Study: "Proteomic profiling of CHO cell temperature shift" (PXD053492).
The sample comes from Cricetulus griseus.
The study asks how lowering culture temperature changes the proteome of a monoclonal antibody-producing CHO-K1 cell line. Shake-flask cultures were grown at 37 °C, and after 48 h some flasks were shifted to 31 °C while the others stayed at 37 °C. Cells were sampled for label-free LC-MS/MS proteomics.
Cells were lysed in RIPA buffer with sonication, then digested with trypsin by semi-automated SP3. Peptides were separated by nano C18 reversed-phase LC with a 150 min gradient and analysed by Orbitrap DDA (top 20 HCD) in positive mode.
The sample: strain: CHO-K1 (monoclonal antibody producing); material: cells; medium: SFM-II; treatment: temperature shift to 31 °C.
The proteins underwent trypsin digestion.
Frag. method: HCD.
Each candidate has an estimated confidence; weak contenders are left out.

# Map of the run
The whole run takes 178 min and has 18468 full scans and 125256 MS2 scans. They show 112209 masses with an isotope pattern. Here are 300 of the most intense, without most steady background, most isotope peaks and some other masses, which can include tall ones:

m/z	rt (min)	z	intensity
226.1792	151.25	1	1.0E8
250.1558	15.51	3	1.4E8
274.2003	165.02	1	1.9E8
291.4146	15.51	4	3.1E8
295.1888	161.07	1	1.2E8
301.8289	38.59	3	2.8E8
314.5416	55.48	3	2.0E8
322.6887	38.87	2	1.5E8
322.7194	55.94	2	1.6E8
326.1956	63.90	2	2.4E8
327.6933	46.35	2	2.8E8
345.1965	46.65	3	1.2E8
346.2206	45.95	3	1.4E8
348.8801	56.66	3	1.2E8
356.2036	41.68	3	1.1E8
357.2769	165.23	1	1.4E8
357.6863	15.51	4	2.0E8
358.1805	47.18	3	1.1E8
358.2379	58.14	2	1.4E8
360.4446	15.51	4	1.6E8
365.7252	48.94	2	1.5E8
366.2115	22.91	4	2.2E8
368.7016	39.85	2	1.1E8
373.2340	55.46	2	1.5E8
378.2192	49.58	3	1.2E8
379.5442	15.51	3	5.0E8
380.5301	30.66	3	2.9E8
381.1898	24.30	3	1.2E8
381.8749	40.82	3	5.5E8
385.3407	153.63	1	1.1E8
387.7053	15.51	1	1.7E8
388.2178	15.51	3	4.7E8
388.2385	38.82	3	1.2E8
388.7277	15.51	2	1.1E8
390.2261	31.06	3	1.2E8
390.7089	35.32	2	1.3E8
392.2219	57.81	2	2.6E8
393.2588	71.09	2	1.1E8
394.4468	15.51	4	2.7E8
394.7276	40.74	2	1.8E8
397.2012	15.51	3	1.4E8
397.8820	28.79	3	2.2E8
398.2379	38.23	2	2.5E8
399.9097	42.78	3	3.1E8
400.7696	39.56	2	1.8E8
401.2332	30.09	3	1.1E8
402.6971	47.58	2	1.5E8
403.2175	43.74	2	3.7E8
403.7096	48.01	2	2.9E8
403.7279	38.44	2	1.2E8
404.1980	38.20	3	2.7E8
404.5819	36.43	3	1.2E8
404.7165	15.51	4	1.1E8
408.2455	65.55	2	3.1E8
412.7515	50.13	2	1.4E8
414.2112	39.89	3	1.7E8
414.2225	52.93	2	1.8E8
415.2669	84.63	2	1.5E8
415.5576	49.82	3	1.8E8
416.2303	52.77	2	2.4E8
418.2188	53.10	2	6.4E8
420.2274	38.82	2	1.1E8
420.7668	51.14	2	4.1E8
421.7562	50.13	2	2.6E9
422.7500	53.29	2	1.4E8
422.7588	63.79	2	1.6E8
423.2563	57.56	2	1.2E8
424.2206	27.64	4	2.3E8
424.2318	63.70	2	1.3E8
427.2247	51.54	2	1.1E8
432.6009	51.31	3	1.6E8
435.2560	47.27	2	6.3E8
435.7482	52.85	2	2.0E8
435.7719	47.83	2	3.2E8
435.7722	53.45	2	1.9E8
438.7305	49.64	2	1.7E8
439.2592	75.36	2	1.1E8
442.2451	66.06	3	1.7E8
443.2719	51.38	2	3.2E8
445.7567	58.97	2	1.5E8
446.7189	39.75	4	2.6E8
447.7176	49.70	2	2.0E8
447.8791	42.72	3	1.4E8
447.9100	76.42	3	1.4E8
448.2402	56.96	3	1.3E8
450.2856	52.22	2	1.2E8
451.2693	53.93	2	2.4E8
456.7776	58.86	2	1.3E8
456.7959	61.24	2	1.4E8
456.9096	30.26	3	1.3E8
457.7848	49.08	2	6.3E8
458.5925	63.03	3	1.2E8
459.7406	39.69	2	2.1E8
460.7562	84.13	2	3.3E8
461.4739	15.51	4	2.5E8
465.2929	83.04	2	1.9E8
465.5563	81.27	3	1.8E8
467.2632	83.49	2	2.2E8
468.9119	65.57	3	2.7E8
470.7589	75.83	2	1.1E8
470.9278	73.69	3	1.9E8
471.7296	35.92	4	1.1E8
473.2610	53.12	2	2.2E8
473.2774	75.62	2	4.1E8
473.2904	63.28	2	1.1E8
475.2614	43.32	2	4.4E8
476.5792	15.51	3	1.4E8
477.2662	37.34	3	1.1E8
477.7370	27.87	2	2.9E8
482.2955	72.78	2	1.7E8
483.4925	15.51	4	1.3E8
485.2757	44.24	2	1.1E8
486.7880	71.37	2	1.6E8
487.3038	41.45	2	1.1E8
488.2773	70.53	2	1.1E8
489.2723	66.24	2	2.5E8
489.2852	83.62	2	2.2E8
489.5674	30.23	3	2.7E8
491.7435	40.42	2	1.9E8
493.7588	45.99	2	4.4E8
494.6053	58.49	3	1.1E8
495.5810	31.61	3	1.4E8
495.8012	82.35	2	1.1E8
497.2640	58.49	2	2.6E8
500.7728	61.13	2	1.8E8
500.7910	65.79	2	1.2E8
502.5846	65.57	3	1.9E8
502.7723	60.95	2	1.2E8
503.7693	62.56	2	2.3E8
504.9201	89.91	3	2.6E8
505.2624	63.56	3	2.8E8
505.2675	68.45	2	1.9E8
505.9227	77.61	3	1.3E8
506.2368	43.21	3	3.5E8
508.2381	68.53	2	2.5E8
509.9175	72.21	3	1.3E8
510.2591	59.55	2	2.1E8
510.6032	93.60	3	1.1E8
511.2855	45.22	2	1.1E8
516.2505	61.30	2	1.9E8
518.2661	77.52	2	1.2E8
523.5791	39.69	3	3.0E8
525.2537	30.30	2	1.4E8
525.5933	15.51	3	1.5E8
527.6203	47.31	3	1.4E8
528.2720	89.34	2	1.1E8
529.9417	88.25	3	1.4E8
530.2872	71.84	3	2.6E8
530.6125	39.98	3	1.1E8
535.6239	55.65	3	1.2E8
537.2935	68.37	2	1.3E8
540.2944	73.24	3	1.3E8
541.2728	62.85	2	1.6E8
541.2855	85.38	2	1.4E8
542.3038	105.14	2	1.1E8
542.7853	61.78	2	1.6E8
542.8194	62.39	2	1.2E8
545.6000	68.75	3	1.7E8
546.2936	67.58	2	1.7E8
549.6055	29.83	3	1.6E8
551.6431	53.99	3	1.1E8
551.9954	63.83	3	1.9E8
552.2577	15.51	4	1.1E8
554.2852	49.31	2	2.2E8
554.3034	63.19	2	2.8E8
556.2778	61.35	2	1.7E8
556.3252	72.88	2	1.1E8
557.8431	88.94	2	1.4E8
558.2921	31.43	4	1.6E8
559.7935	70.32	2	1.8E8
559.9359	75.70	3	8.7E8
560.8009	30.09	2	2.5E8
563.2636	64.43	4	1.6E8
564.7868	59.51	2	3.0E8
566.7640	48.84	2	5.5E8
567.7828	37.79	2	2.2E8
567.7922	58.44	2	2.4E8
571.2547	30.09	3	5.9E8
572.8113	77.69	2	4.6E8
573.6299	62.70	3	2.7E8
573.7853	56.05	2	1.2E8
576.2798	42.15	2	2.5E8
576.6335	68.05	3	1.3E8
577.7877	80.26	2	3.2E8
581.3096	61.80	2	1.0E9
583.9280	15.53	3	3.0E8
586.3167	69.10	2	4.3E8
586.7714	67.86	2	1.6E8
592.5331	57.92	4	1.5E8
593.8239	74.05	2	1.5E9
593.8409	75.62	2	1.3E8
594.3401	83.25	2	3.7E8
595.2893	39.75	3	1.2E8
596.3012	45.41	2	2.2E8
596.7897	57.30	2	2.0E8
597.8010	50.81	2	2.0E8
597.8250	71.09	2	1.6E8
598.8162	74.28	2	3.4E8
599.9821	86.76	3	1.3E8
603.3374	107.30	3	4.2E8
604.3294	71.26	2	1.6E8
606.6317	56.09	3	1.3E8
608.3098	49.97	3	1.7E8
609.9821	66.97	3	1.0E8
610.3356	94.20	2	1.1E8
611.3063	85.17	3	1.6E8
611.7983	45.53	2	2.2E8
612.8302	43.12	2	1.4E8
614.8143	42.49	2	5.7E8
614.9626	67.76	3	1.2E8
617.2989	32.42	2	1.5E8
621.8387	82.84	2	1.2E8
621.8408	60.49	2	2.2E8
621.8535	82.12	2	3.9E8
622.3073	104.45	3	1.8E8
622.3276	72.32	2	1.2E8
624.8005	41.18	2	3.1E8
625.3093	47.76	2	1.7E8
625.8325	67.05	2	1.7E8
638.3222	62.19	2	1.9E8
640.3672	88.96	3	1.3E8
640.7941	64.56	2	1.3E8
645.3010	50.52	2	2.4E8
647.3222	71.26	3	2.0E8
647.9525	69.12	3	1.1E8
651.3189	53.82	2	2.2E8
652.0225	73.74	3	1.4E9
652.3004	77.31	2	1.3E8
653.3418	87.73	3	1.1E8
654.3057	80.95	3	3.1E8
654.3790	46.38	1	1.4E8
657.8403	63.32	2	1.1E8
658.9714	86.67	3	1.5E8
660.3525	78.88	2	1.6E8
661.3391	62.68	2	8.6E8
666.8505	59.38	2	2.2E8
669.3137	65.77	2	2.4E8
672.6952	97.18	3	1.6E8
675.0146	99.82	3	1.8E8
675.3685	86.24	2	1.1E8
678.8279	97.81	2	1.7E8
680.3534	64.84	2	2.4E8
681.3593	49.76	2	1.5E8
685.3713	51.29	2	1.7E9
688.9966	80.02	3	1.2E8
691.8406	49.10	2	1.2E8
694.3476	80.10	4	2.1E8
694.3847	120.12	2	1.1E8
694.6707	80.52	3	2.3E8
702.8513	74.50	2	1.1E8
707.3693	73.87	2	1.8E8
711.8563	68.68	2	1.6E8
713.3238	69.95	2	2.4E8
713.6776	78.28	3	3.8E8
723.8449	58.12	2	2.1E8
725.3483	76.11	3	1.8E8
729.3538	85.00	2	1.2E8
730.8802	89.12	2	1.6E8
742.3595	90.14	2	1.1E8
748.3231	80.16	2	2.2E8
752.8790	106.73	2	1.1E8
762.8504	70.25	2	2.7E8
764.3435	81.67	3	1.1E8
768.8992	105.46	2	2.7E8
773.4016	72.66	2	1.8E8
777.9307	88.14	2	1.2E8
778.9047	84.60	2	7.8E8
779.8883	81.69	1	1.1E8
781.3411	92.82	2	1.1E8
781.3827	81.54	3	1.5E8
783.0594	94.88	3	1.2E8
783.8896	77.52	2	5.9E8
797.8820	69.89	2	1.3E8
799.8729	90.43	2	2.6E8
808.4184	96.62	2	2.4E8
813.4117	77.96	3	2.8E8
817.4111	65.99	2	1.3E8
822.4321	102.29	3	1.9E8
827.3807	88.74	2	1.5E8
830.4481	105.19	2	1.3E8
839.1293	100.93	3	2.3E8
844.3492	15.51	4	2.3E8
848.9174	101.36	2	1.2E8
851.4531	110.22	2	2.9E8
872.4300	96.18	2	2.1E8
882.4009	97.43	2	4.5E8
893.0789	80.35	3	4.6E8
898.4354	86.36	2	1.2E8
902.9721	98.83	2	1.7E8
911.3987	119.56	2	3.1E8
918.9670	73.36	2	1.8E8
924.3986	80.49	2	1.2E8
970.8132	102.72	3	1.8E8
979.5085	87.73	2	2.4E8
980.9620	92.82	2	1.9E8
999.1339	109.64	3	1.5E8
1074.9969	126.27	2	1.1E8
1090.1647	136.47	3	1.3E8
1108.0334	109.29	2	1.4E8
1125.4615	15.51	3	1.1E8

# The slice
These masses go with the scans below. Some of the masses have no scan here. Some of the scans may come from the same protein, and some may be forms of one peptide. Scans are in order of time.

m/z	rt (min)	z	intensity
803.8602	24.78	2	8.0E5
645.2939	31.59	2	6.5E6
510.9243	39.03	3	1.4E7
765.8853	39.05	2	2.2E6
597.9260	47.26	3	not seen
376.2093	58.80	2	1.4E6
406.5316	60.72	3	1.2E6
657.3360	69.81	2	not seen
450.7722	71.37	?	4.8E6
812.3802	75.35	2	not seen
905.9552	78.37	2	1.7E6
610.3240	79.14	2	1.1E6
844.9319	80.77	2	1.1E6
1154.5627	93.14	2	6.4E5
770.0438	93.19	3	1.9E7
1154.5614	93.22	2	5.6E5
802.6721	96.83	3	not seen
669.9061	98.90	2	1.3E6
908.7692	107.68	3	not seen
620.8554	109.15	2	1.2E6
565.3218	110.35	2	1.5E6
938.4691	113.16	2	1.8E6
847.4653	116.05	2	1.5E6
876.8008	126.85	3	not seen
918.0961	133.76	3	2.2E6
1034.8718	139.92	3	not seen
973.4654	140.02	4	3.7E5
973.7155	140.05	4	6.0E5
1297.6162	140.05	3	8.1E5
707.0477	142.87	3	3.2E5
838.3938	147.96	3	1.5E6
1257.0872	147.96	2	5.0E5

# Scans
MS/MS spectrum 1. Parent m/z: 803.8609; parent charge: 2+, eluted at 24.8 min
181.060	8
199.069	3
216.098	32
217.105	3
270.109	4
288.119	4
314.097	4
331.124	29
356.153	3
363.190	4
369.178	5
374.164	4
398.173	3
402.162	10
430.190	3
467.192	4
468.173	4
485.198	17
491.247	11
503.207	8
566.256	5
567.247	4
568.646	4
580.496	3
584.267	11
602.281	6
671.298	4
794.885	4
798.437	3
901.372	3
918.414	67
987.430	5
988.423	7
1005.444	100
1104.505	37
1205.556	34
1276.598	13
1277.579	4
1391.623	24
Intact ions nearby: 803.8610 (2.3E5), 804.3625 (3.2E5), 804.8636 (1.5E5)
Peak annotations:
363.190  y3 +SEK
491.247  y4 +Q
918.414  y8
1005.444  y9 +S
1104.505  y10 +V
1205.556  y11 +T
1276.598  y12 +A
1391.623  y13 +D
216.098  b2 +SQ
331.124  b3 +D
402.162  b4 +A
503.207  b5 +T
602.281  b6 +V
987.430  b10
988.423  y9-17
199.069  b2-17
314.097  b3-17
485.198  b5-18
584.267  b6-18
671.298  b7-18
374.164  a4
270.109  internal DAT-18
288.119  internal DAT
Call: SQDATVSPNSEQSEK
Confidence: 99%

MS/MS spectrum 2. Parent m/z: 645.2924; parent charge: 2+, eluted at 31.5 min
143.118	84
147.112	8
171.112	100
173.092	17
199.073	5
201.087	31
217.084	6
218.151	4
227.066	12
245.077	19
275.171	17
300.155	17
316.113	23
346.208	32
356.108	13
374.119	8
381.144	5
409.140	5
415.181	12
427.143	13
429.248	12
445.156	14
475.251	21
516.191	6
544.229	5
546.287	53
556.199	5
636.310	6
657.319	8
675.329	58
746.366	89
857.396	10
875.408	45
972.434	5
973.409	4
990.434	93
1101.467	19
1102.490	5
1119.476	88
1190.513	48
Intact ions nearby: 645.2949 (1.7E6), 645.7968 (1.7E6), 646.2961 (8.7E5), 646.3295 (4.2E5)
Peak annotations:
147.112  y1 +K
218.151  y2 +A
275.171  y3 +G
346.208  y4 +A
475.251  y5 +E
546.287  y6 +A
675.329  y7 +E
746.366  y8 +A
875.408  y9 +E
990.434  y10 +D
1119.476  y11 +E
1190.513  y12 +A
171.112  b2 +VA
300.155  b3 +E
415.181  b4 +D
657.319  y7-18
857.396  y9-18
973.409  y10-17
1101.467  y11-18
143.118  a2
173.092  internal AE-28
201.087  internal AE
227.066  internal ED-18
245.077  internal ED
316.113  internal AED
356.108  internal EDE-18
374.119  internal EDE
445.156  internal AEDE
Call: VAEDEAEAEAGAK
Confidence: 99%

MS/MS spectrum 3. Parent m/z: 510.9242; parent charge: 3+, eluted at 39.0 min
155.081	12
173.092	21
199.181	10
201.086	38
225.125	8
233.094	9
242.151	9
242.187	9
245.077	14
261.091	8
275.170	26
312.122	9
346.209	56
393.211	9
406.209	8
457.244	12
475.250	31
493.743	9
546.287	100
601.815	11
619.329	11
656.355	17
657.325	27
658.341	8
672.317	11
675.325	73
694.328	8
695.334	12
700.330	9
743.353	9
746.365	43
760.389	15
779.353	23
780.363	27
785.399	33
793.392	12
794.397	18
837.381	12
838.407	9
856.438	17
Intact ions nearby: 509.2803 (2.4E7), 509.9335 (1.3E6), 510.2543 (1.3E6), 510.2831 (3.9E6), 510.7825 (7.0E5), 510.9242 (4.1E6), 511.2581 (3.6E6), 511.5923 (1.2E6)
Compared with scan 2, the neutral mass is about 241.18 Da heavier. The peaks in common include scan 2's y3, y4, y5, y6, y7 and y8. Moved by the same mass: scan 2's b4 to 656.355 (b6 here).
Peak annotations:
275.170  y3 +GAK
346.209  y4 +A
475.250  y5 +E
546.287  y6 +A
675.325  y7 +E
746.365  y8 +A
242.187  b2 +IK
656.355  b6
785.399  b7 +E
393.211  b7(2+)
856.438  b8 +A
657.325  b13(2+)
457.244  y5-18
700.330  y14-18(2+)
173.092  internal AE-28
201.086  internal AE
245.077  internal ED
Call: IKVAEDEAEAEAGAK
Confidence: 99%

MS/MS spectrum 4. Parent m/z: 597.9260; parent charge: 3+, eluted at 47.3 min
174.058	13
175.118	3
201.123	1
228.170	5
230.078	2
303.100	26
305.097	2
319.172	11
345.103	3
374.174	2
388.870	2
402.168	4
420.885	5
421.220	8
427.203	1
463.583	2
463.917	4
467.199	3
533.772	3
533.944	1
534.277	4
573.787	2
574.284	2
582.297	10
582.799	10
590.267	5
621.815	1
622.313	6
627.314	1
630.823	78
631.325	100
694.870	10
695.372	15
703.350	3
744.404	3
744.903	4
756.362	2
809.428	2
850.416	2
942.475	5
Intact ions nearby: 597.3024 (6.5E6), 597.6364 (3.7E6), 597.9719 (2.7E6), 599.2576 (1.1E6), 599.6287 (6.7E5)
Peak annotations:
467.199  b4
Call: HSNQPAEMDSMSLSEK via the M+1 peak
Confidence: 35%

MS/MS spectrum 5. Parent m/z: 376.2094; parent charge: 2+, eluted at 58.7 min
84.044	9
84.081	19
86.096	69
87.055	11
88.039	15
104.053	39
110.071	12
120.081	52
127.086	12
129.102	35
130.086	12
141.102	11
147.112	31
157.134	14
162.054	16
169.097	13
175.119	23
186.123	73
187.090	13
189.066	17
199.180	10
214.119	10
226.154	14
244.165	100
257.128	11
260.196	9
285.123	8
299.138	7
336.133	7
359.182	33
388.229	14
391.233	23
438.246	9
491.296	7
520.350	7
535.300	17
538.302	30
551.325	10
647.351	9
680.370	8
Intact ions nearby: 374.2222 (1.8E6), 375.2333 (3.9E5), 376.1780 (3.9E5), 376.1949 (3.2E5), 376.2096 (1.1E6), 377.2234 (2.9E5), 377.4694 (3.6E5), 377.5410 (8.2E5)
Peak annotations:
147.112  y1 +K
244.165  y2 +P
438.246  y4 +GH
551.325  y5 +L
680.370  y6 +E
129.102  y1-18
130.086  y1-17
226.154  y2-18
84.044  immonium E-18
84.081  immonium K-17
86.096  immonium L/I
110.071  immonium H
Call: AELGHPK
Confidence: 90%

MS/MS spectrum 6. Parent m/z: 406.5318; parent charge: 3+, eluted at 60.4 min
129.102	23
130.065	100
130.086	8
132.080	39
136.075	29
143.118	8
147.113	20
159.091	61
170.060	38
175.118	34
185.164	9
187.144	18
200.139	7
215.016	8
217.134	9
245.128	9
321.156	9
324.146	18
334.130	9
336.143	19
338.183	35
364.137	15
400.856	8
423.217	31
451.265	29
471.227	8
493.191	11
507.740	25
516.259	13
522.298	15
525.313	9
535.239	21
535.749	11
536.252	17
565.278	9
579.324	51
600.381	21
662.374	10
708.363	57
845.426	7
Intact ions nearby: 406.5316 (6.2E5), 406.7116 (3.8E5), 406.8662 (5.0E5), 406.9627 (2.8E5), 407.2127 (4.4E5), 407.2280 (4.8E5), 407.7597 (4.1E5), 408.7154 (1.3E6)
Peak annotations:
175.118  y1 +R
338.183  y2 +Y
451.265  y3 +L
522.298  y4 +A
579.324  y5 +G
708.363  y6 +E
845.426  y7 +H
423.217  y7(2+)
516.259  y8(2+) +W
321.156  y2-17
507.740  y8-17(2+)
400.856  precursor-17(3+)
324.146  internal WH
136.075  immonium Y
159.091  immonium W
Call: WWHEGALYR
Confidence: 99%

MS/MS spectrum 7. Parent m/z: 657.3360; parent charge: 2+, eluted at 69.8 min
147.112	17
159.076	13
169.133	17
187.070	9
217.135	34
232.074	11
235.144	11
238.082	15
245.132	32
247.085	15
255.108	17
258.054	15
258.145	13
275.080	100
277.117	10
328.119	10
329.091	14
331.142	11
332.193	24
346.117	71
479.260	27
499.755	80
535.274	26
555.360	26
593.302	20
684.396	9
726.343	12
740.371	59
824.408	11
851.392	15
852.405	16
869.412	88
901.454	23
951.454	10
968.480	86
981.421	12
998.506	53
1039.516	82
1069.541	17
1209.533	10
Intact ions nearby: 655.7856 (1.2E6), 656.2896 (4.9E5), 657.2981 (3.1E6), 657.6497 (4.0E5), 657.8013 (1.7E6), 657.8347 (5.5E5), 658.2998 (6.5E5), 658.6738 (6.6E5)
Peak annotations:
555.360  y5
684.396  y6 +E
901.454  y8 +GC(+57.02)
998.506  y9 +P
499.755  y9(2+)
1069.541  y10 +A
535.274  y10(2+)
245.132  b2 +LM
217.135  a2
Call: LMAPGC(+57.02)EPLAVR
Confidence: 90%

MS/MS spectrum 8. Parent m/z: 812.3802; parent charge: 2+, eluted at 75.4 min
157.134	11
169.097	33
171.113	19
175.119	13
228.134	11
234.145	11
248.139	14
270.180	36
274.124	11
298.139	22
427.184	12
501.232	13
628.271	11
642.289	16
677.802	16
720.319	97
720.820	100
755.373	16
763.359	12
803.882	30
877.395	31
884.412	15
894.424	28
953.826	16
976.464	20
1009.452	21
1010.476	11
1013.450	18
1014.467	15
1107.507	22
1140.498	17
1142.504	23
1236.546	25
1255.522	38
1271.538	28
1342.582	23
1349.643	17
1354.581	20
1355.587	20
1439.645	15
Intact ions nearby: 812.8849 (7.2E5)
Peak annotations:
234.145  y2 +SK
642.289  y5 +TC(+57.02)F
755.373  y6 +L
884.412  y7 +E
1013.450  y8 +E
1142.504  y9 +E
1271.538  y10 +E
1342.582  y11 +A
1439.645  y12 +P
720.319  y12(2+)
157.134  a2
298.139  internal PAE
427.184  internal PAEE
720.820  y12(2+) isotope
Call: LAPAEEEELTC(+57.02)FSK
Confidence: 99%

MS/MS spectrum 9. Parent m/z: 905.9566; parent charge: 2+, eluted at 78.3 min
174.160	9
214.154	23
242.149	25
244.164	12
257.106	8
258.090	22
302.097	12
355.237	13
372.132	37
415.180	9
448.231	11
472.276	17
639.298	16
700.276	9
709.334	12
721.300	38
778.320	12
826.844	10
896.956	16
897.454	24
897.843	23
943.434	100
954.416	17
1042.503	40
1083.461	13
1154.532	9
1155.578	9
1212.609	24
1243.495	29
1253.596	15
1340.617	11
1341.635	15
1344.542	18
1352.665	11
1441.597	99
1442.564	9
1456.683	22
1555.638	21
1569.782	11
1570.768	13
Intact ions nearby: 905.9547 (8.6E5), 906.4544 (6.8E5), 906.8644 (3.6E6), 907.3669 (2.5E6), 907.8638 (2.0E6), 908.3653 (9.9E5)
Peak annotations:
244.164  y2 +PK
943.434  y9
1042.503  y10 +V
1155.578  y11 +I
1212.609  y12 +G
1341.635  y13 +E
1456.683  y14 +D
1569.782  y15 +I
242.149  b2 +QL
355.237  b3 +I
415.180  y8-17(2+)
639.298  b6-17
214.154  a2
896.956  precursor-18(2+)
897.454  precursor-17(2+)
302.097  internal DEG
Call: QLIDEGIVPEEGGTEPK
Confidence: 99%
Apparently also in the isolation window: C(+57.02)PNPTC(+57.02)ENMNFSWR [z=2] - b2 258.090, b3 372.132, y3 448.231, y8 1083.461, y9 1243.495, y10 1344.542, y11 1441.597, y12 1555.638

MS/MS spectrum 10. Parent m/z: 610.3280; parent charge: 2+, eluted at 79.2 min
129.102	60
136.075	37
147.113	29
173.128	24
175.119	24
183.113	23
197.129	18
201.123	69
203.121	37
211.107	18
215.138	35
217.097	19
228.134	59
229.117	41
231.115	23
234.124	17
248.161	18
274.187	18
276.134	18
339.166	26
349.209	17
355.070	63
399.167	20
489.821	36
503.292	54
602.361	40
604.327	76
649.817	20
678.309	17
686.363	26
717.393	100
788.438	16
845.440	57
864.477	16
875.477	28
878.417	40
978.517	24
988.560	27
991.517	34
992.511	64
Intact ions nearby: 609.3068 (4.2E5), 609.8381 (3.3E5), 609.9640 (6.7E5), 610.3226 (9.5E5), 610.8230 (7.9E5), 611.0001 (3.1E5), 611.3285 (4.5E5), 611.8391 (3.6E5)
Peak annotations:
175.119  y1 +R
503.292  y5
602.361  y6 +V
717.393  y7 +D
845.440  y8 +Q
992.511  y9 +F
228.134  b2 +LN
211.107  b2-17
Call: LNFQDVGLSAR
Confidence: 90%

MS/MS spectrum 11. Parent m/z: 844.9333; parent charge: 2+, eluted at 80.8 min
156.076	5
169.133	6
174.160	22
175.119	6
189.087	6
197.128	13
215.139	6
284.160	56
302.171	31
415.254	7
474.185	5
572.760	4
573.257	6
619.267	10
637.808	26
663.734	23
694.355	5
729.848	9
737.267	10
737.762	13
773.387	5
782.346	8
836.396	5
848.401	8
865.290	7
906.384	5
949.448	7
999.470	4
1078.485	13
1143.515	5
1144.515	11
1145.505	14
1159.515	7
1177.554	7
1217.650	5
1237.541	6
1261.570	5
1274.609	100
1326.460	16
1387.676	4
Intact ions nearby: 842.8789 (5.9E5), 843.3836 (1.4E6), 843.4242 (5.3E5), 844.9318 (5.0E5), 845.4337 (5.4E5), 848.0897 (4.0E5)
Peak annotations:
848.401  y7
949.448  y8 +T
1078.485  y9 +E
1177.554  y10 +V
1274.609  y11 +P
637.808  y11(2+)
1387.676  y12 +L
694.355  y12(2+)
189.087  b2 +TS
302.171  b3 +L
415.254  b4 +L
284.160  b3-18
169.133  internal PV-28
197.128  internal PV
Call: TSLLPVETSQDLEEK
Confidence: 99%

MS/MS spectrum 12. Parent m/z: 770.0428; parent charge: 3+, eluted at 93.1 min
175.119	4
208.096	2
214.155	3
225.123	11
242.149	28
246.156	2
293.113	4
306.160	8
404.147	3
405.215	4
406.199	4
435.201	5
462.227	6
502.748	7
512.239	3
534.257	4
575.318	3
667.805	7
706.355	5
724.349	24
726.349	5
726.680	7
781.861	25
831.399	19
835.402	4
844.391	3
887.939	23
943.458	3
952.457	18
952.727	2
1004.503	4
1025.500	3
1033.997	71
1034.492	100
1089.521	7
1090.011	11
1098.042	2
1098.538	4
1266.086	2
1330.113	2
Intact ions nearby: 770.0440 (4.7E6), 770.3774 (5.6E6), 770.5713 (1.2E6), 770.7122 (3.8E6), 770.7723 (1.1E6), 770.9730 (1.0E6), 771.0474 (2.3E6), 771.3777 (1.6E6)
Peak annotations:
175.119  y1 +R
306.160  y2 +M
435.201  y3 +E
1004.503  y8
502.748  y8(2+)
667.805  y11(2+) +SQD
724.349  y12(2+) +I
781.861  y13(2+) +D
831.399  y14(2+) +V
887.939  y15(2+) +L
952.457  y16(2+) +E
1033.997  y17(2+) +Y
1098.042  y18(2+) +Q
242.149  b2 +IQ
405.215  b3 +Y
534.257  b4 +E
943.458  y16-18(2+)
1025.500  y17-17(2+)
1089.521  y18-17(2+)
225.123  b2-17
214.155  a2
293.113  internal YE
406.199  internal YEL
1034.492  y17(2+) isotope
1098.538  y18(2+) isotope
Call: IQYELVDISQDNALRDEMR
Confidence: 99%

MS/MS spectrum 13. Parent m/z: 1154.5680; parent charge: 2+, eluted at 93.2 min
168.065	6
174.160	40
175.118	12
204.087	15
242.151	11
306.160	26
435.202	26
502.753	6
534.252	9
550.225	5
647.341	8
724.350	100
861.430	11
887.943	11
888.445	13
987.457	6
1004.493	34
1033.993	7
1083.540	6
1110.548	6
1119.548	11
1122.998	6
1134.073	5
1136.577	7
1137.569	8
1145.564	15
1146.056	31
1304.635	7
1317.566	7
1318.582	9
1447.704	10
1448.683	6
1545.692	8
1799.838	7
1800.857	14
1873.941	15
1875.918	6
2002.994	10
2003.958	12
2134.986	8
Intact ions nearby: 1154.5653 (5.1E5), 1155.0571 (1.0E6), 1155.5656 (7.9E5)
Same neutral mass as scan 12, at another charge and at about the same time. The peaks in common include that scan's b4, y1, y2, y3, y8, y12(2+), y15(2+) and y17(2+).
Peak annotations:
175.118  y1 +R
306.160  y2 +M
435.202  y3 +E
550.225  y4 +D
1004.493  y8
1447.704  y12
724.350  y12(2+)
887.943  y15(2+) +LVD
1033.993  y17(2+) +YE
242.151  b2 +IQ
534.252  b4 +YE
647.341  b5 +L
861.430  b7 +VD
1304.635  b11
1873.941  b16
2002.994  b17 +E
987.457  y8-17
1317.566  y11-17
1545.692  y13-17
1145.564  precursor-18(2+)
1146.056  precursor-17(2+)
888.445  y15(2+) isotope
Call: IQYELVDISQDNALRDEMR
Confidence: 99%

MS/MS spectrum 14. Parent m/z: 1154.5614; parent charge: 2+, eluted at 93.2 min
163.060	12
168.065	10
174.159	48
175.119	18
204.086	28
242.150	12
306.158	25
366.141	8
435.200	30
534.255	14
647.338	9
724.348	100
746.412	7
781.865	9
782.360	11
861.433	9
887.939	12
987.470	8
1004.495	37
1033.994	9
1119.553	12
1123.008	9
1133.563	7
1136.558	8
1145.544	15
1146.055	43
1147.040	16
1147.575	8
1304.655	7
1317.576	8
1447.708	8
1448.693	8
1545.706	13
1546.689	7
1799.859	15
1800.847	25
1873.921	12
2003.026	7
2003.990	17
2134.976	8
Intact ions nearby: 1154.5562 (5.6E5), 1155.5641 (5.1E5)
The same neutral mass as scan 12, in a different charge state and at about the same time. Shared peaks include scan 12's y1, y2, y3, y8, y12(2+), y13(2+), y15(2+) and y17(2+).
Peak annotations:
175.119  y1 +R
306.158  y2 +M
435.200  y3 +E
1004.495  y8
1447.708  y12
724.348  y12(2+)
781.865  y13(2+) +D
887.939  y15(2+) +LV
1033.994  y17(2+) +YE
242.150  b2 +IQ
534.255  b4 +YE
647.338  b5 +L
746.412  b6 +V
861.433  b7 +D
1304.655  b11
1873.921  b16
987.470  y8-17
1317.576  y11-17
1545.706  y13-17
1145.544  precursor-18(2+)
1146.055  precursor-17(2+)
782.360  y13(2+) isotope
Call: IQYELVDISQDNALRDEMR
Confidence: 99%

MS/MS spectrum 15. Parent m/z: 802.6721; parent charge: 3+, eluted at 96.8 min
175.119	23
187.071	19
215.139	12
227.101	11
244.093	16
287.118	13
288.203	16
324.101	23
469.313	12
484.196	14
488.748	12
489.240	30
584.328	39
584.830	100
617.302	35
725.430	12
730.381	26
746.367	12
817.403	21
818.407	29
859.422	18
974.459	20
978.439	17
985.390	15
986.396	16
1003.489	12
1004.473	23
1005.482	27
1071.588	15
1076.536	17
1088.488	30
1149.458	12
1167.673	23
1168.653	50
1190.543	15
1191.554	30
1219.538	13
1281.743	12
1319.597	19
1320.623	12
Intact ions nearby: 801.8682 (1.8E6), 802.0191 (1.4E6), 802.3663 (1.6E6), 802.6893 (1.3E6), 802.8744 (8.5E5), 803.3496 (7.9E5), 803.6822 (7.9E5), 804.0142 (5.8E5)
Peak annotations:
175.119  y1 +R
489.240  y4 +ENA
617.302  y5 +Q
730.381  y6 +L
859.422  y7 +E
974.459  y8 +D
1088.488  y9 +N
1219.538  y10 +M
484.196  b5
Call: ET(-18.01)VGDLEAM(+15.99)NEMNDELQENAR
Confidence: 15%
Other contenders: ETVGD(-18.01)LEAM(+15.99)NEMNDELQENAR, 10%

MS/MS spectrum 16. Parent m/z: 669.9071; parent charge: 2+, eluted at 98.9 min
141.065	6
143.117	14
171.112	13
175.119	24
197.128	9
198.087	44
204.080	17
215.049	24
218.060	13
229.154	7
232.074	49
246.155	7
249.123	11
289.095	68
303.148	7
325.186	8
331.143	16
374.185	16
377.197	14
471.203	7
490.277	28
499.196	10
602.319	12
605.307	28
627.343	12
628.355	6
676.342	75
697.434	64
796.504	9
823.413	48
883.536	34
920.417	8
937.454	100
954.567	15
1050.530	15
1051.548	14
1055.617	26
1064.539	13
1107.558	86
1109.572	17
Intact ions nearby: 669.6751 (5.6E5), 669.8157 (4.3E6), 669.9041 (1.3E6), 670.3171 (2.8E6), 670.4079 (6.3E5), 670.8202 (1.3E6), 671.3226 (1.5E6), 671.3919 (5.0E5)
Peak annotations:
175.119  y1 +R
697.434  y6
796.504  y7 +V
883.536  y8 +S
954.567  y9 +A
1055.617  y10 +T
171.112  b2 +GL
143.117  a2
Call: GLLTASVPAQLLR
Confidence: 99%

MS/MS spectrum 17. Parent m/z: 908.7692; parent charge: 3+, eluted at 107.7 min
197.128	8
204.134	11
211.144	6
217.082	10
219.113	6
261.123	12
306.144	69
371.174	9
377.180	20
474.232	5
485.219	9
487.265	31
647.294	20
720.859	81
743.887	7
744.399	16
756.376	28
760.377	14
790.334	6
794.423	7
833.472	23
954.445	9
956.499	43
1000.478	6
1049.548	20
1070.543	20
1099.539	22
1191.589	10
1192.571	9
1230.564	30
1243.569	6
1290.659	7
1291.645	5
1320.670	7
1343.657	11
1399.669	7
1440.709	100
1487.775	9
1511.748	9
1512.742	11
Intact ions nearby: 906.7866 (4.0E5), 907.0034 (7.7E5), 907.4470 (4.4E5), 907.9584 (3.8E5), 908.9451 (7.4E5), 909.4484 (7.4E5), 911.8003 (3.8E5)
Peak annotations:
204.134  y3(2+) +IFK
833.472  y7
1049.548  y9 +SE
197.128  b2 +VP
1099.539  b10
Call: VPLPHPEDVDPSDNYSEPLDTIFK
Confidence: 60%

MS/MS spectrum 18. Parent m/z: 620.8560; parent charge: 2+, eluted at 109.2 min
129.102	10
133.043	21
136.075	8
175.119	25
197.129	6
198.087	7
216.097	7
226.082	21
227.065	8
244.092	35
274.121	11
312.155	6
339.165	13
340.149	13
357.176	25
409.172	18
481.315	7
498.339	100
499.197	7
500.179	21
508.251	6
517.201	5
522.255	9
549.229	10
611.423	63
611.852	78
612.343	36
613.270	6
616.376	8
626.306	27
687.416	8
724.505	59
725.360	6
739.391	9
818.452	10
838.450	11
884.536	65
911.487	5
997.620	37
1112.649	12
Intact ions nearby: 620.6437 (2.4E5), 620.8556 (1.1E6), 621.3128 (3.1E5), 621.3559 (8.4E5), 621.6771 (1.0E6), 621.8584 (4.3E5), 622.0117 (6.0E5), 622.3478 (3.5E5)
Peak annotations:
175.119  y1 +R
498.339  y4 +PLI
611.423  y5 +L
724.505  y6 +L
884.536  y7 +C(+57.02)
997.620  y8 +L
1112.649  y9 +D
244.092  b2 +QD
357.176  b3 +L
517.201  b4 +C(+57.02)
481.315  y4-17
226.082  b2-18
227.065  b2-17
339.165  b3-18
340.149  b3-17
499.197  b4-18
500.179  b4-17
725.360  b6-18
216.097  a2
611.852  precursor-18(2+)
612.343  precursor-17(2+)
274.121  internal LC(+57.02)
133.043  immonium C(cam)
Call: QDLC(+57.02)LLPLIR
Confidence: 99%

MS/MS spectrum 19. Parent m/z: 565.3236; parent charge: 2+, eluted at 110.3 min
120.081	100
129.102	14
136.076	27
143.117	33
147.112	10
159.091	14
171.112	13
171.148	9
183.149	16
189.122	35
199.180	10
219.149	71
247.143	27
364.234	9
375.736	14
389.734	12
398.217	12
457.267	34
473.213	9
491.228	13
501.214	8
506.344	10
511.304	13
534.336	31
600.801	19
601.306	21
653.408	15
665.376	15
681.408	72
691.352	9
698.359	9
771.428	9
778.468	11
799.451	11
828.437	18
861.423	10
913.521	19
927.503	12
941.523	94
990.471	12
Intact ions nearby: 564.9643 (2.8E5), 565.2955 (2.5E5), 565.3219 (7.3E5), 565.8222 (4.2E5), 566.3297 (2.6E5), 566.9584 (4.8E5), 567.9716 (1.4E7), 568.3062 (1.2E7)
Peak annotations:
189.122  y2 +VA
171.112  b2 +GL
534.336  b5 +LLH
681.408  b6 +F
778.468  b7 +P
389.734  b7(2+)
941.523  b8 +Y
143.117  a2
506.344  a5
653.408  a6
364.234  internal LLH
398.217  internal LHF
511.304  internal LLHF
120.081  immonium F
136.076  immonium Y
Call: GLLLHFPYVA
Confidence: 98%

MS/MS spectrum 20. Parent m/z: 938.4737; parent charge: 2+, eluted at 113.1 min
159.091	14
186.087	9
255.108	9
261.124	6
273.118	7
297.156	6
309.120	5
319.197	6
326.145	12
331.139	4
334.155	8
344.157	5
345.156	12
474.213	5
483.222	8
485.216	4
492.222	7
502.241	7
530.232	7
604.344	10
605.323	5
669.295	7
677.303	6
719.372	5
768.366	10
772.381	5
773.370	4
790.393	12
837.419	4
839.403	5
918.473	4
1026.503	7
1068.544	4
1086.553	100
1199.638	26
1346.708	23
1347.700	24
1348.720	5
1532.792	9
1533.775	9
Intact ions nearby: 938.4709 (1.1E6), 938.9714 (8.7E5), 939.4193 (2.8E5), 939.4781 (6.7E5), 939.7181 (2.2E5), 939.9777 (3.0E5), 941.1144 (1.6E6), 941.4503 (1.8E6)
Peak annotations:
319.197  y3 +ATK
604.344  y5 +WV
719.372  y6 +D
918.473  y8 +QA
1199.638  y11 +LPA
1346.708  y12 +F
1532.792  y13 +W
186.087  b2 +GQ
273.118  b3 +S
344.157  b4 +A
530.232  b5 +W
677.303  b6 +F
790.393  b7 +L
837.419  y15-17(2+)
255.108  b3-18
326.145  b4-18
772.381  b7-18
773.370  b7-17
502.241  a5
297.156  internal PAQ
334.155  internal WF
345.156  internal SAW
483.222  internal PAQAD
492.222  internal SAWF
669.295  internal PAQADW
159.091  immonium W
1347.700  y12 isotope
Call: GQSAWFLPAQADWVATK
Confidence: 99%

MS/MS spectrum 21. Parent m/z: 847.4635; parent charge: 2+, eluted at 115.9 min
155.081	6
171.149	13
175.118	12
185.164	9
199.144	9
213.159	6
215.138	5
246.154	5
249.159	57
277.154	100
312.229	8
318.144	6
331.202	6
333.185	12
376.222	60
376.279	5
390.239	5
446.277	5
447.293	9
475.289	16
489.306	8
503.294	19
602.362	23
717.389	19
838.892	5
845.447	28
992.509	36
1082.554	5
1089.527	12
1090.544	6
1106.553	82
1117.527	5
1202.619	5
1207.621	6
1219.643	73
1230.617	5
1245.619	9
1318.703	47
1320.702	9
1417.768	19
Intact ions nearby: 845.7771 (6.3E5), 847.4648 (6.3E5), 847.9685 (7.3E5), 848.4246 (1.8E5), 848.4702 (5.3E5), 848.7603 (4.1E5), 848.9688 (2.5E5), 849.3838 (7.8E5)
Relative to scan 10, this peptide measures about 474.27 Da heavier. Shared peaks include that scan's y1, y5, y6, y7, y8 and y9.
Peak annotations:
175.118  y1 +R
246.154  y2 +A
333.185  y3 +S
446.277  y4 +L
503.294  y5 +G
602.362  y6 +V
717.389  y7 +D
845.447  y8 +Q
992.509  y9 +F
1106.553  y10 +N
1219.643  y11 +L
1318.703  y12 +V
1417.768  y13 +V
277.154  b2 +YL
376.222  b3 +V
475.289  b4 +V
1089.527  y10-17
1202.619  y11-17
249.159  a2
447.293  a4
171.149  internal VV-28
185.164  internal LV-28
199.144  internal VV
213.159  internal LV
312.229  internal LVV
Call: YLVVLNFQDVGLSAR
Confidence: 99%

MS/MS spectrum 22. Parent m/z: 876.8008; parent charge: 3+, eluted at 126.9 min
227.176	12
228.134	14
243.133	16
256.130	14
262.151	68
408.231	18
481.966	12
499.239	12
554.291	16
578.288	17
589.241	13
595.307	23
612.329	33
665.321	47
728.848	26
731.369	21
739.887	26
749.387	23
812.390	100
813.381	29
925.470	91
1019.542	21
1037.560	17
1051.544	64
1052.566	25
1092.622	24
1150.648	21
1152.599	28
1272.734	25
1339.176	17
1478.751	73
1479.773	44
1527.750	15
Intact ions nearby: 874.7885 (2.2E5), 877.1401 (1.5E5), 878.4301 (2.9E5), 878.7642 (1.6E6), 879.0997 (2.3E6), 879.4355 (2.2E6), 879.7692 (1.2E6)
Peak annotations:
578.288  y5
665.321  y6 +S
812.390  y7 +F
925.470  y8 +L
1152.599  y10 +NL
1478.751  y14
739.887  y14(2+)
243.133  b2 +LE
612.329  b6
1037.560  b11
1150.648  b12 +L
731.369  y14-17(2+)
595.307  b6-17
1019.542  b11-18
227.176  internal LL
228.134  internal NL
256.130  internal PAS
554.291  internal PASANL
Call: LEAANLPAGISLPASANLLFSTNSTR
Confidence: 90%

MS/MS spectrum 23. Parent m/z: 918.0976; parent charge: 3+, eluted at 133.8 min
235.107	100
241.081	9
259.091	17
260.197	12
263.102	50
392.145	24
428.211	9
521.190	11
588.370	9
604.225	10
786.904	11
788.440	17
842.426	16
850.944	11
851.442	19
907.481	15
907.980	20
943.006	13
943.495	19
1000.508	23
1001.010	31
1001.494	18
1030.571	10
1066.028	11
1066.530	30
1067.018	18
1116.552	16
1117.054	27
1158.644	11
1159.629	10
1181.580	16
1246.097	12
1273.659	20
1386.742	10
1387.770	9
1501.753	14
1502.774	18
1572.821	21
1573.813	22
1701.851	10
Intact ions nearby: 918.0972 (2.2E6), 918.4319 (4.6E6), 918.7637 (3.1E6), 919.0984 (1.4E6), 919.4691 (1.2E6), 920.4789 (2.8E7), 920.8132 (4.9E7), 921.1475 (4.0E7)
Peak annotations:
260.197  y2 +LK
588.370  y5 +KAE
788.440  y7 +AE
1030.571  y9 +LE
1158.644  y10 +Q
1273.659  y11 +D
1386.742  y12 +I
1501.753  y13 +D
1572.821  y14 +A
786.904  y14(2+)
850.944  y15(2+) +Q
907.481  y16(2+) +L
943.006  y17(2+) +A
1000.508  y18(2+) +D
1066.028  y19(2+) +M
1116.552  y20(2+) +T
263.102  b2 +DF
392.145  b3 +E
521.190  b4 +E
842.426  y15-17(2+)
604.225  b5-18
235.107  a2
241.081  internal EE-18
259.091  internal EE
428.211  internal DALQ
851.442  y15(2+) isotope
907.980  y16(2+) isotope
1001.010  y18(2+) isotope
1117.054  y20(2+) isotope
1573.813  y14 isotope
Call: DFEETMDALQADIDQLEAEKAELK
Confidence: 99%

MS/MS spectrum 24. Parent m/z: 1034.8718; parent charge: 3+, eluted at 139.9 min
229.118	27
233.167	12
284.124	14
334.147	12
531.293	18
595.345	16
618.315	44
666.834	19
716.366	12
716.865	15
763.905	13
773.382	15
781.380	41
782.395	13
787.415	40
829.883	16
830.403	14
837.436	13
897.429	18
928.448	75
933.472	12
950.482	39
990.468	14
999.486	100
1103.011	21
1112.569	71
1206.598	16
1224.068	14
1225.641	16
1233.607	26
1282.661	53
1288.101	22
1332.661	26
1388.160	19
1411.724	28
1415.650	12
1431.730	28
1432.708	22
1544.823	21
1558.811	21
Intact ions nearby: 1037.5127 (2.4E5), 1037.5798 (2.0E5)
Peak annotations:
531.293  y4
618.315  y5 +S
781.380  y6 +Y
928.448  y7 +F
999.486  y8 +A
1112.569  y9 +L
1225.641  y10 +I
1282.661  y11 +G
1411.724  y12 +E
1558.811  y13 +F
787.415  b7
950.482  b8 +Y
1233.607  b11 +PAD
1332.661  b12 +V
666.834  b12(2+)
1431.730  b13 +V
716.366  b13(2+)
1544.823  b14 +L
933.472  b8-17
763.905  b14-18(2+)
837.436  b15-18(2+)
229.118  internal EV
284.124  internal PAD
595.345  internal PADVVL
716.865  b13(2+) isotope
Call: KEETVTVYPADVVLFEGILAFYSQEVR
Confidence: 99%

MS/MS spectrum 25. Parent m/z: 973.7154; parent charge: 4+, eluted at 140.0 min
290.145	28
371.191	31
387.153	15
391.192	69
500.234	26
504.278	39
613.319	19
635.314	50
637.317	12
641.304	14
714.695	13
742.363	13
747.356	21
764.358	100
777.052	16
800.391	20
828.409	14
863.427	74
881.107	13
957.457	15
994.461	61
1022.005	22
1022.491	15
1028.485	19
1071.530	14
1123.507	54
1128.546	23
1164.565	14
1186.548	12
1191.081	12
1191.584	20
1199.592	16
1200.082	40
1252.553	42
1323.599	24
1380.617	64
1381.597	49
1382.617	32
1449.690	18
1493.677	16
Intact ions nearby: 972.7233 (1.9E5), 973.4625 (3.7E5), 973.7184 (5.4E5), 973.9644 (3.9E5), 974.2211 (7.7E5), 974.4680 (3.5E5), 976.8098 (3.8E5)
Peak annotations:
290.145  y2 +DR
391.192  y3 +T
504.278  y4 +L
635.314  y5 +M
764.358  y6 +E
863.427  y7 +V
994.461  y8 +M
1123.507  y9 +E
1252.553  y10 +E
1323.599  y11 +A
1380.617  y12 +G
1493.677  y13 +L
747.356  y13(2+)
371.191  b3 +LQE
500.234  b4 +E
613.319  b5 +L
828.409  b7 +SQ
1028.485  b9 +AE
1186.548  b11 +GT
957.457  b17(2+)
1128.546  b20(2+) +QVD
1199.592  b22(2+) +AA
1191.081  b22-17(2+)
387.153  internal QEE
1191.584  b22-17(2+) isotope
Call: LQEELSQAEGTIDELKEQVDAALGAEEMVEMLTDR via the M+1 peak
Confidence: 80%
Other contenders: LQEELSQAEGTIDELKEQ(+0.98)VDAALGAEEMVEMLTDR, 5%

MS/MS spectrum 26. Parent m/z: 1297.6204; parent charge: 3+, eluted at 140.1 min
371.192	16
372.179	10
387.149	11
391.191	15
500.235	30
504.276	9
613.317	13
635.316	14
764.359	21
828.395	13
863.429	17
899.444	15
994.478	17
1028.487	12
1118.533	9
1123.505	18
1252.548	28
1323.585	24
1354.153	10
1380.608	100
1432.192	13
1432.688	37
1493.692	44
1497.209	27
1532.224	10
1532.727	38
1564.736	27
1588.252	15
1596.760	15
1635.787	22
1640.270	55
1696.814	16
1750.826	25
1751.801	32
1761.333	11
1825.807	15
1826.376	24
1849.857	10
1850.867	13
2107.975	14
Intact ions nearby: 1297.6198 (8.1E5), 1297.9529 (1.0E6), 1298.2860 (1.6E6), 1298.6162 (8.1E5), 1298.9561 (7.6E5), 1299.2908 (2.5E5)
Peak annotations:
391.191  y3 +TDR
504.276  y4 +L
635.316  y5 +M
764.359  y6 +E
863.429  y7 +V
994.478  y8 +M
1123.505  y9 +E
1252.548  y10 +E
1323.585  y11 +A
1380.608  y12 +G
1493.692  y13 +L
1564.736  y14 +A
1635.787  y15 +A
1849.857  y17 +VD
1432.192  y26(2+)
1532.224  y28(2+) +AE
371.192  b3 +LQE
500.235  b4 +E
613.317  b5 +L
828.395  b7 +SQ
899.444  b8 +A
1028.487  b9 +E
1751.801  y32-18(2+)
387.149  internal QEE
1432.688  y26(2+) isotope
1850.867  y17 isotope
Call: LQEELSQAEGTIDELKEQVDAALGAEEMVEMLTDR
Confidence: 99%

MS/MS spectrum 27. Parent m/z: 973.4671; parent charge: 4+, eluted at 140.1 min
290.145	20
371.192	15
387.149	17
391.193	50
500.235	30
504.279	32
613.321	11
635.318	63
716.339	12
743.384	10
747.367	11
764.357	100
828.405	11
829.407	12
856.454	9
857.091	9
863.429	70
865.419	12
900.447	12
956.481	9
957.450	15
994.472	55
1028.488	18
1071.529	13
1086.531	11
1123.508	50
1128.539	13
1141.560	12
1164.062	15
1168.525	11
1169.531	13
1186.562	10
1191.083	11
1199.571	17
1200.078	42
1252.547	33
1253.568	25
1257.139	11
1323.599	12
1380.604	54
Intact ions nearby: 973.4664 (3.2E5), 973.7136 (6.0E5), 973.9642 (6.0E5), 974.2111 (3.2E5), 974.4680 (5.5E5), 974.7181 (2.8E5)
The same neutral mass as scan 26, at another charge and at about the same time. Recurring here: that scan's y5, y6, y7, y8, y9, y10, y11 and y12.
Peak annotations:
290.145  y2 +DR
391.193  y3 +T
504.279  y4 +L
635.318  y5 +M
764.357  y6 +E
863.429  y7 +V
994.472  y8 +M
1123.508  y9 +E
1252.547  y10 +E
1323.599  y11 +A
1380.604  y12 +G
371.192  b3 +LQE
500.235  b4 +E
613.321  b5 +L
828.405  b7 +SQ
1028.488  b9 +AE
1186.562  b11 +GT
1128.539  b20(2+)
1164.062  b21(2+) +A
1199.571  b22(2+) +A
1168.525  b11-18
1169.531  b11-17
1191.083  b22-17(2+)
387.149  internal QEE
829.407  b7 isotope
1200.078  b22(2+) isotope
Call: LQEELSQAEGTIDELKEQVDAALGAEEMVEMLTDR
Confidence: 98%

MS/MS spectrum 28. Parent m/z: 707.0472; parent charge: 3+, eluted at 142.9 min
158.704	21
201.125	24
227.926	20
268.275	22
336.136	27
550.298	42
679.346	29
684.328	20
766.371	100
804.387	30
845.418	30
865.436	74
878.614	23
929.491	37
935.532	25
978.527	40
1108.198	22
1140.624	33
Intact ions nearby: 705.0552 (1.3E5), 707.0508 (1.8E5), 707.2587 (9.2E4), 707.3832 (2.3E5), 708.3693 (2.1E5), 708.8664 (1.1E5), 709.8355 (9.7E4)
Peak annotations:
550.298  y4
679.346  y5 +E
766.371  y6 +S
865.436  y7 +V
978.527  y8 +L
336.136  b3 +FGM
845.418  b8
1140.624  b11 +PVV
Call: FGMLPLGEPVVLVSEFLDR via the M+1 peak
Confidence: 90%

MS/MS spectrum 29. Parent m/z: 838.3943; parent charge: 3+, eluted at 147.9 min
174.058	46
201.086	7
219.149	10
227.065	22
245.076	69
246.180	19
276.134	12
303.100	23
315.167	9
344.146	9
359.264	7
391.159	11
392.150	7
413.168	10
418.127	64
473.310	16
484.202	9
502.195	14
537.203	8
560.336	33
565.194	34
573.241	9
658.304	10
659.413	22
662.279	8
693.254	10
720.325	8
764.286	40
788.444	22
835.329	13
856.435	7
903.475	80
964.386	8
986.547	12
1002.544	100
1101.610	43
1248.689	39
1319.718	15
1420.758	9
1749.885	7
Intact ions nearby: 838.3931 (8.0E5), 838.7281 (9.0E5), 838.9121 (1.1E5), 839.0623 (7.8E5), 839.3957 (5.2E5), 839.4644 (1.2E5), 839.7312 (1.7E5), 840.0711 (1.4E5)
Peak annotations:
246.180  y2 +VK
359.264  y3 +I
473.310  y4 +N
560.336  y5 +S
659.413  y6 +V
788.444  y7 +E
903.475  y8 +D
1002.544  y9 +V
1101.610  y10 +V
1248.689  y11 +F
1319.718  y12 +A
1420.758  y13 +T
1749.885  y16 +AEE
174.058  b1 +(+42.01)-M
303.100  b2 +E
418.127  b3 +D
565.194  b4 +F
693.254  b5 +Q
764.286  b6 +A
835.329  b7 +A
537.203  a4
201.086  internal AE
227.065  internal ED-18
245.076  internal ED
276.134  internal FQ
315.167  internal SNI
344.146  internal VDE
391.159  internal DFQ
Call: (+42.01)-MEDFQAAEETAFVVDEVSNIVK
Confidence: 99%

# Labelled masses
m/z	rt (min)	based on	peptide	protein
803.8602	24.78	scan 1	SQDATVSPNSEQSEK	Zc3hc1
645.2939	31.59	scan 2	VAEDEAEAEAGAK	Amino acid transporter heavy chain SLC3A2 (A0A8C2QQ95)
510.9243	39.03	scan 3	IKVAEDEAEAEAGAK	Amino acid transporter heavy chain SLC3A2 (A0A8C2QQ95)
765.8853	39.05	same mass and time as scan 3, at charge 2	IKVAEDEAEAEAGAK	Amino acid transporter heavy chain SLC3A2 (A0A8C2QQ95)
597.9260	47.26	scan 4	HSNQPAEMDSMSLSEK via the M+1 peak (only a guess)	Zc3hc1, if the peptide is right
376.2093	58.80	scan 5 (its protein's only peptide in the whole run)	AELGHPK	Ccdc57 (rests on one peptide)
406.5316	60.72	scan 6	WWHEGALYR	Amino acid transporter heavy chain SLC3A2 (A0A8C2QQ95)
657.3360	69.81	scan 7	LMAPGC(+57.02)EPLAVR	Fcsk
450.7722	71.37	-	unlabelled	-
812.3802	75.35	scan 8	LAPAEEEELTC(+57.02)FSK	Atf7ip
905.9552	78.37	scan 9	QLIDEGIVPEEGGTEPK	Zc3hc1
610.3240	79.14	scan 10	LNFQDVGLSAR	Amino acid transporter heavy chain SLC3A2 (A0A8C2QQ95)
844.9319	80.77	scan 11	TSLLPVETSQDLEEK	Atf7ip
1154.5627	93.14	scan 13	IQYELVDISQDNALRDEMR	Sh3bgrl3
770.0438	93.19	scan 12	IQYELVDISQDNALRDEMR	Sh3bgrl3
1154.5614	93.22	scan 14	IQYELVDISQDNALRDEMR	Sh3bgrl3
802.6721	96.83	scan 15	ET(-18.01)VGDLEAM(+15.99)NEMNDELQENAR (only a guess)	Dynactin subunit 1 (A0A8C2LRX9), if the peptide is right
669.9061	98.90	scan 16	GLLTASVPAQLLR	Amino acid transporter heavy chain SLC3A2 (A0A8C2QQ95)
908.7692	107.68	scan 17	VPLPHPEDVDPSDNYSEPLDTIFK (uncertain)	Rho GTPase-activating protein 5 (A0A061I3B2), if the peptide is right
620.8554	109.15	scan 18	QDLC(+57.02)LLPLIR	Fcsk
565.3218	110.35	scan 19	GLLLHFPYVA	Amino acid transporter heavy chain SLC3A2 (A0A8C2QQ95)
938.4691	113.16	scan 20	GQSAWFLPAQADWVATK	Amino acid transporter heavy chain SLC3A2 (A0A8C2QQ95)
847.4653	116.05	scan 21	YLVVLNFQDVGLSAR	Amino acid transporter heavy chain SLC3A2 (A0A8C2QQ95)
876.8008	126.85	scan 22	LEAANLPAGISLPASANLLFSTNSTR	Amino acid transporter heavy chain SLC3A2 (A0A8C2QQ95)
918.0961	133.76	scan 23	DFEETMDALQADIDQLEAEKAELK	Dynactin subunit 1 (A0A8C2LRX9)
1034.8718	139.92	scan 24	KEETVTVYPADVVLFEGILAFYSQEVR	Uck2
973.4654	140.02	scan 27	LQEELSQAEGTIDELKEQVDAALGAEEMVEMLTDR	Dynactin subunit 1 (A0A8C2LRX9)
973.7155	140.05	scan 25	LQEELSQAEGTIDELKEQVDAALGAEEMVEMLTDR via the M+1 peak (uncertain)	Dynactin subunit 1 (A0A8C2LRX9)
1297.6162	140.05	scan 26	LQEELSQAEGTIDELKEQVDAALGAEEMVEMLTDR	Dynactin subunit 1 (A0A8C2LRX9)
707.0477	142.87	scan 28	FGMLPLGEPVVLVSEFLDR via the M+1 peak	Zc3hc1
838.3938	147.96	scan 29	(+42.01)-MEDFQAAEETAFVVDEVSNIVK	Dynlt1
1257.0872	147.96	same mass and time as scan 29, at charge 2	(+42.01)-MEDFQAAEETAFVVDEVSNIVK	Dynlt1

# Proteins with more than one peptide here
- Scans 1, 9 and 28: 3 peptides of Nuclear-interacting partner of ALK (Zc3hc1, G3GZ63). These scans cover residues 34-50, 167-185 and 328-342 of its 501 residues. Scan 4 may belong here too.
- Scans 2, 3, 6, 10, 16, 19, 20, 21 and 22: 9 peptides of Amino acid transporter heavy chain SLC3A2 (A0A8C2QQ95). These scans cover residues 80-94, 152-160, 248-264, 374-386, 502-542 and 563-572 of its 572 residues.
- Scans 7 and 18: 2 peptides of L-fucose kinase (Fcsk, A0A8C2QQ86). These scans cover residues 566-575 and 995-1006 of its 1090 residues.
- Scans 8 and 11: 2 peptides of Activating transcription factor 7 interacting protein (Atf7ip, A0A8C2QPH7). These scans cover residues 461-489 of its 1288 residues.
- Scans 23, 25, 26 and 27: 2 peptides of Dynactin subunit 1 (A0A8C2LRX9). These scans cover residues 412-446 and 1011-1034 of its 1281 residues. Scan 15 may belong here too.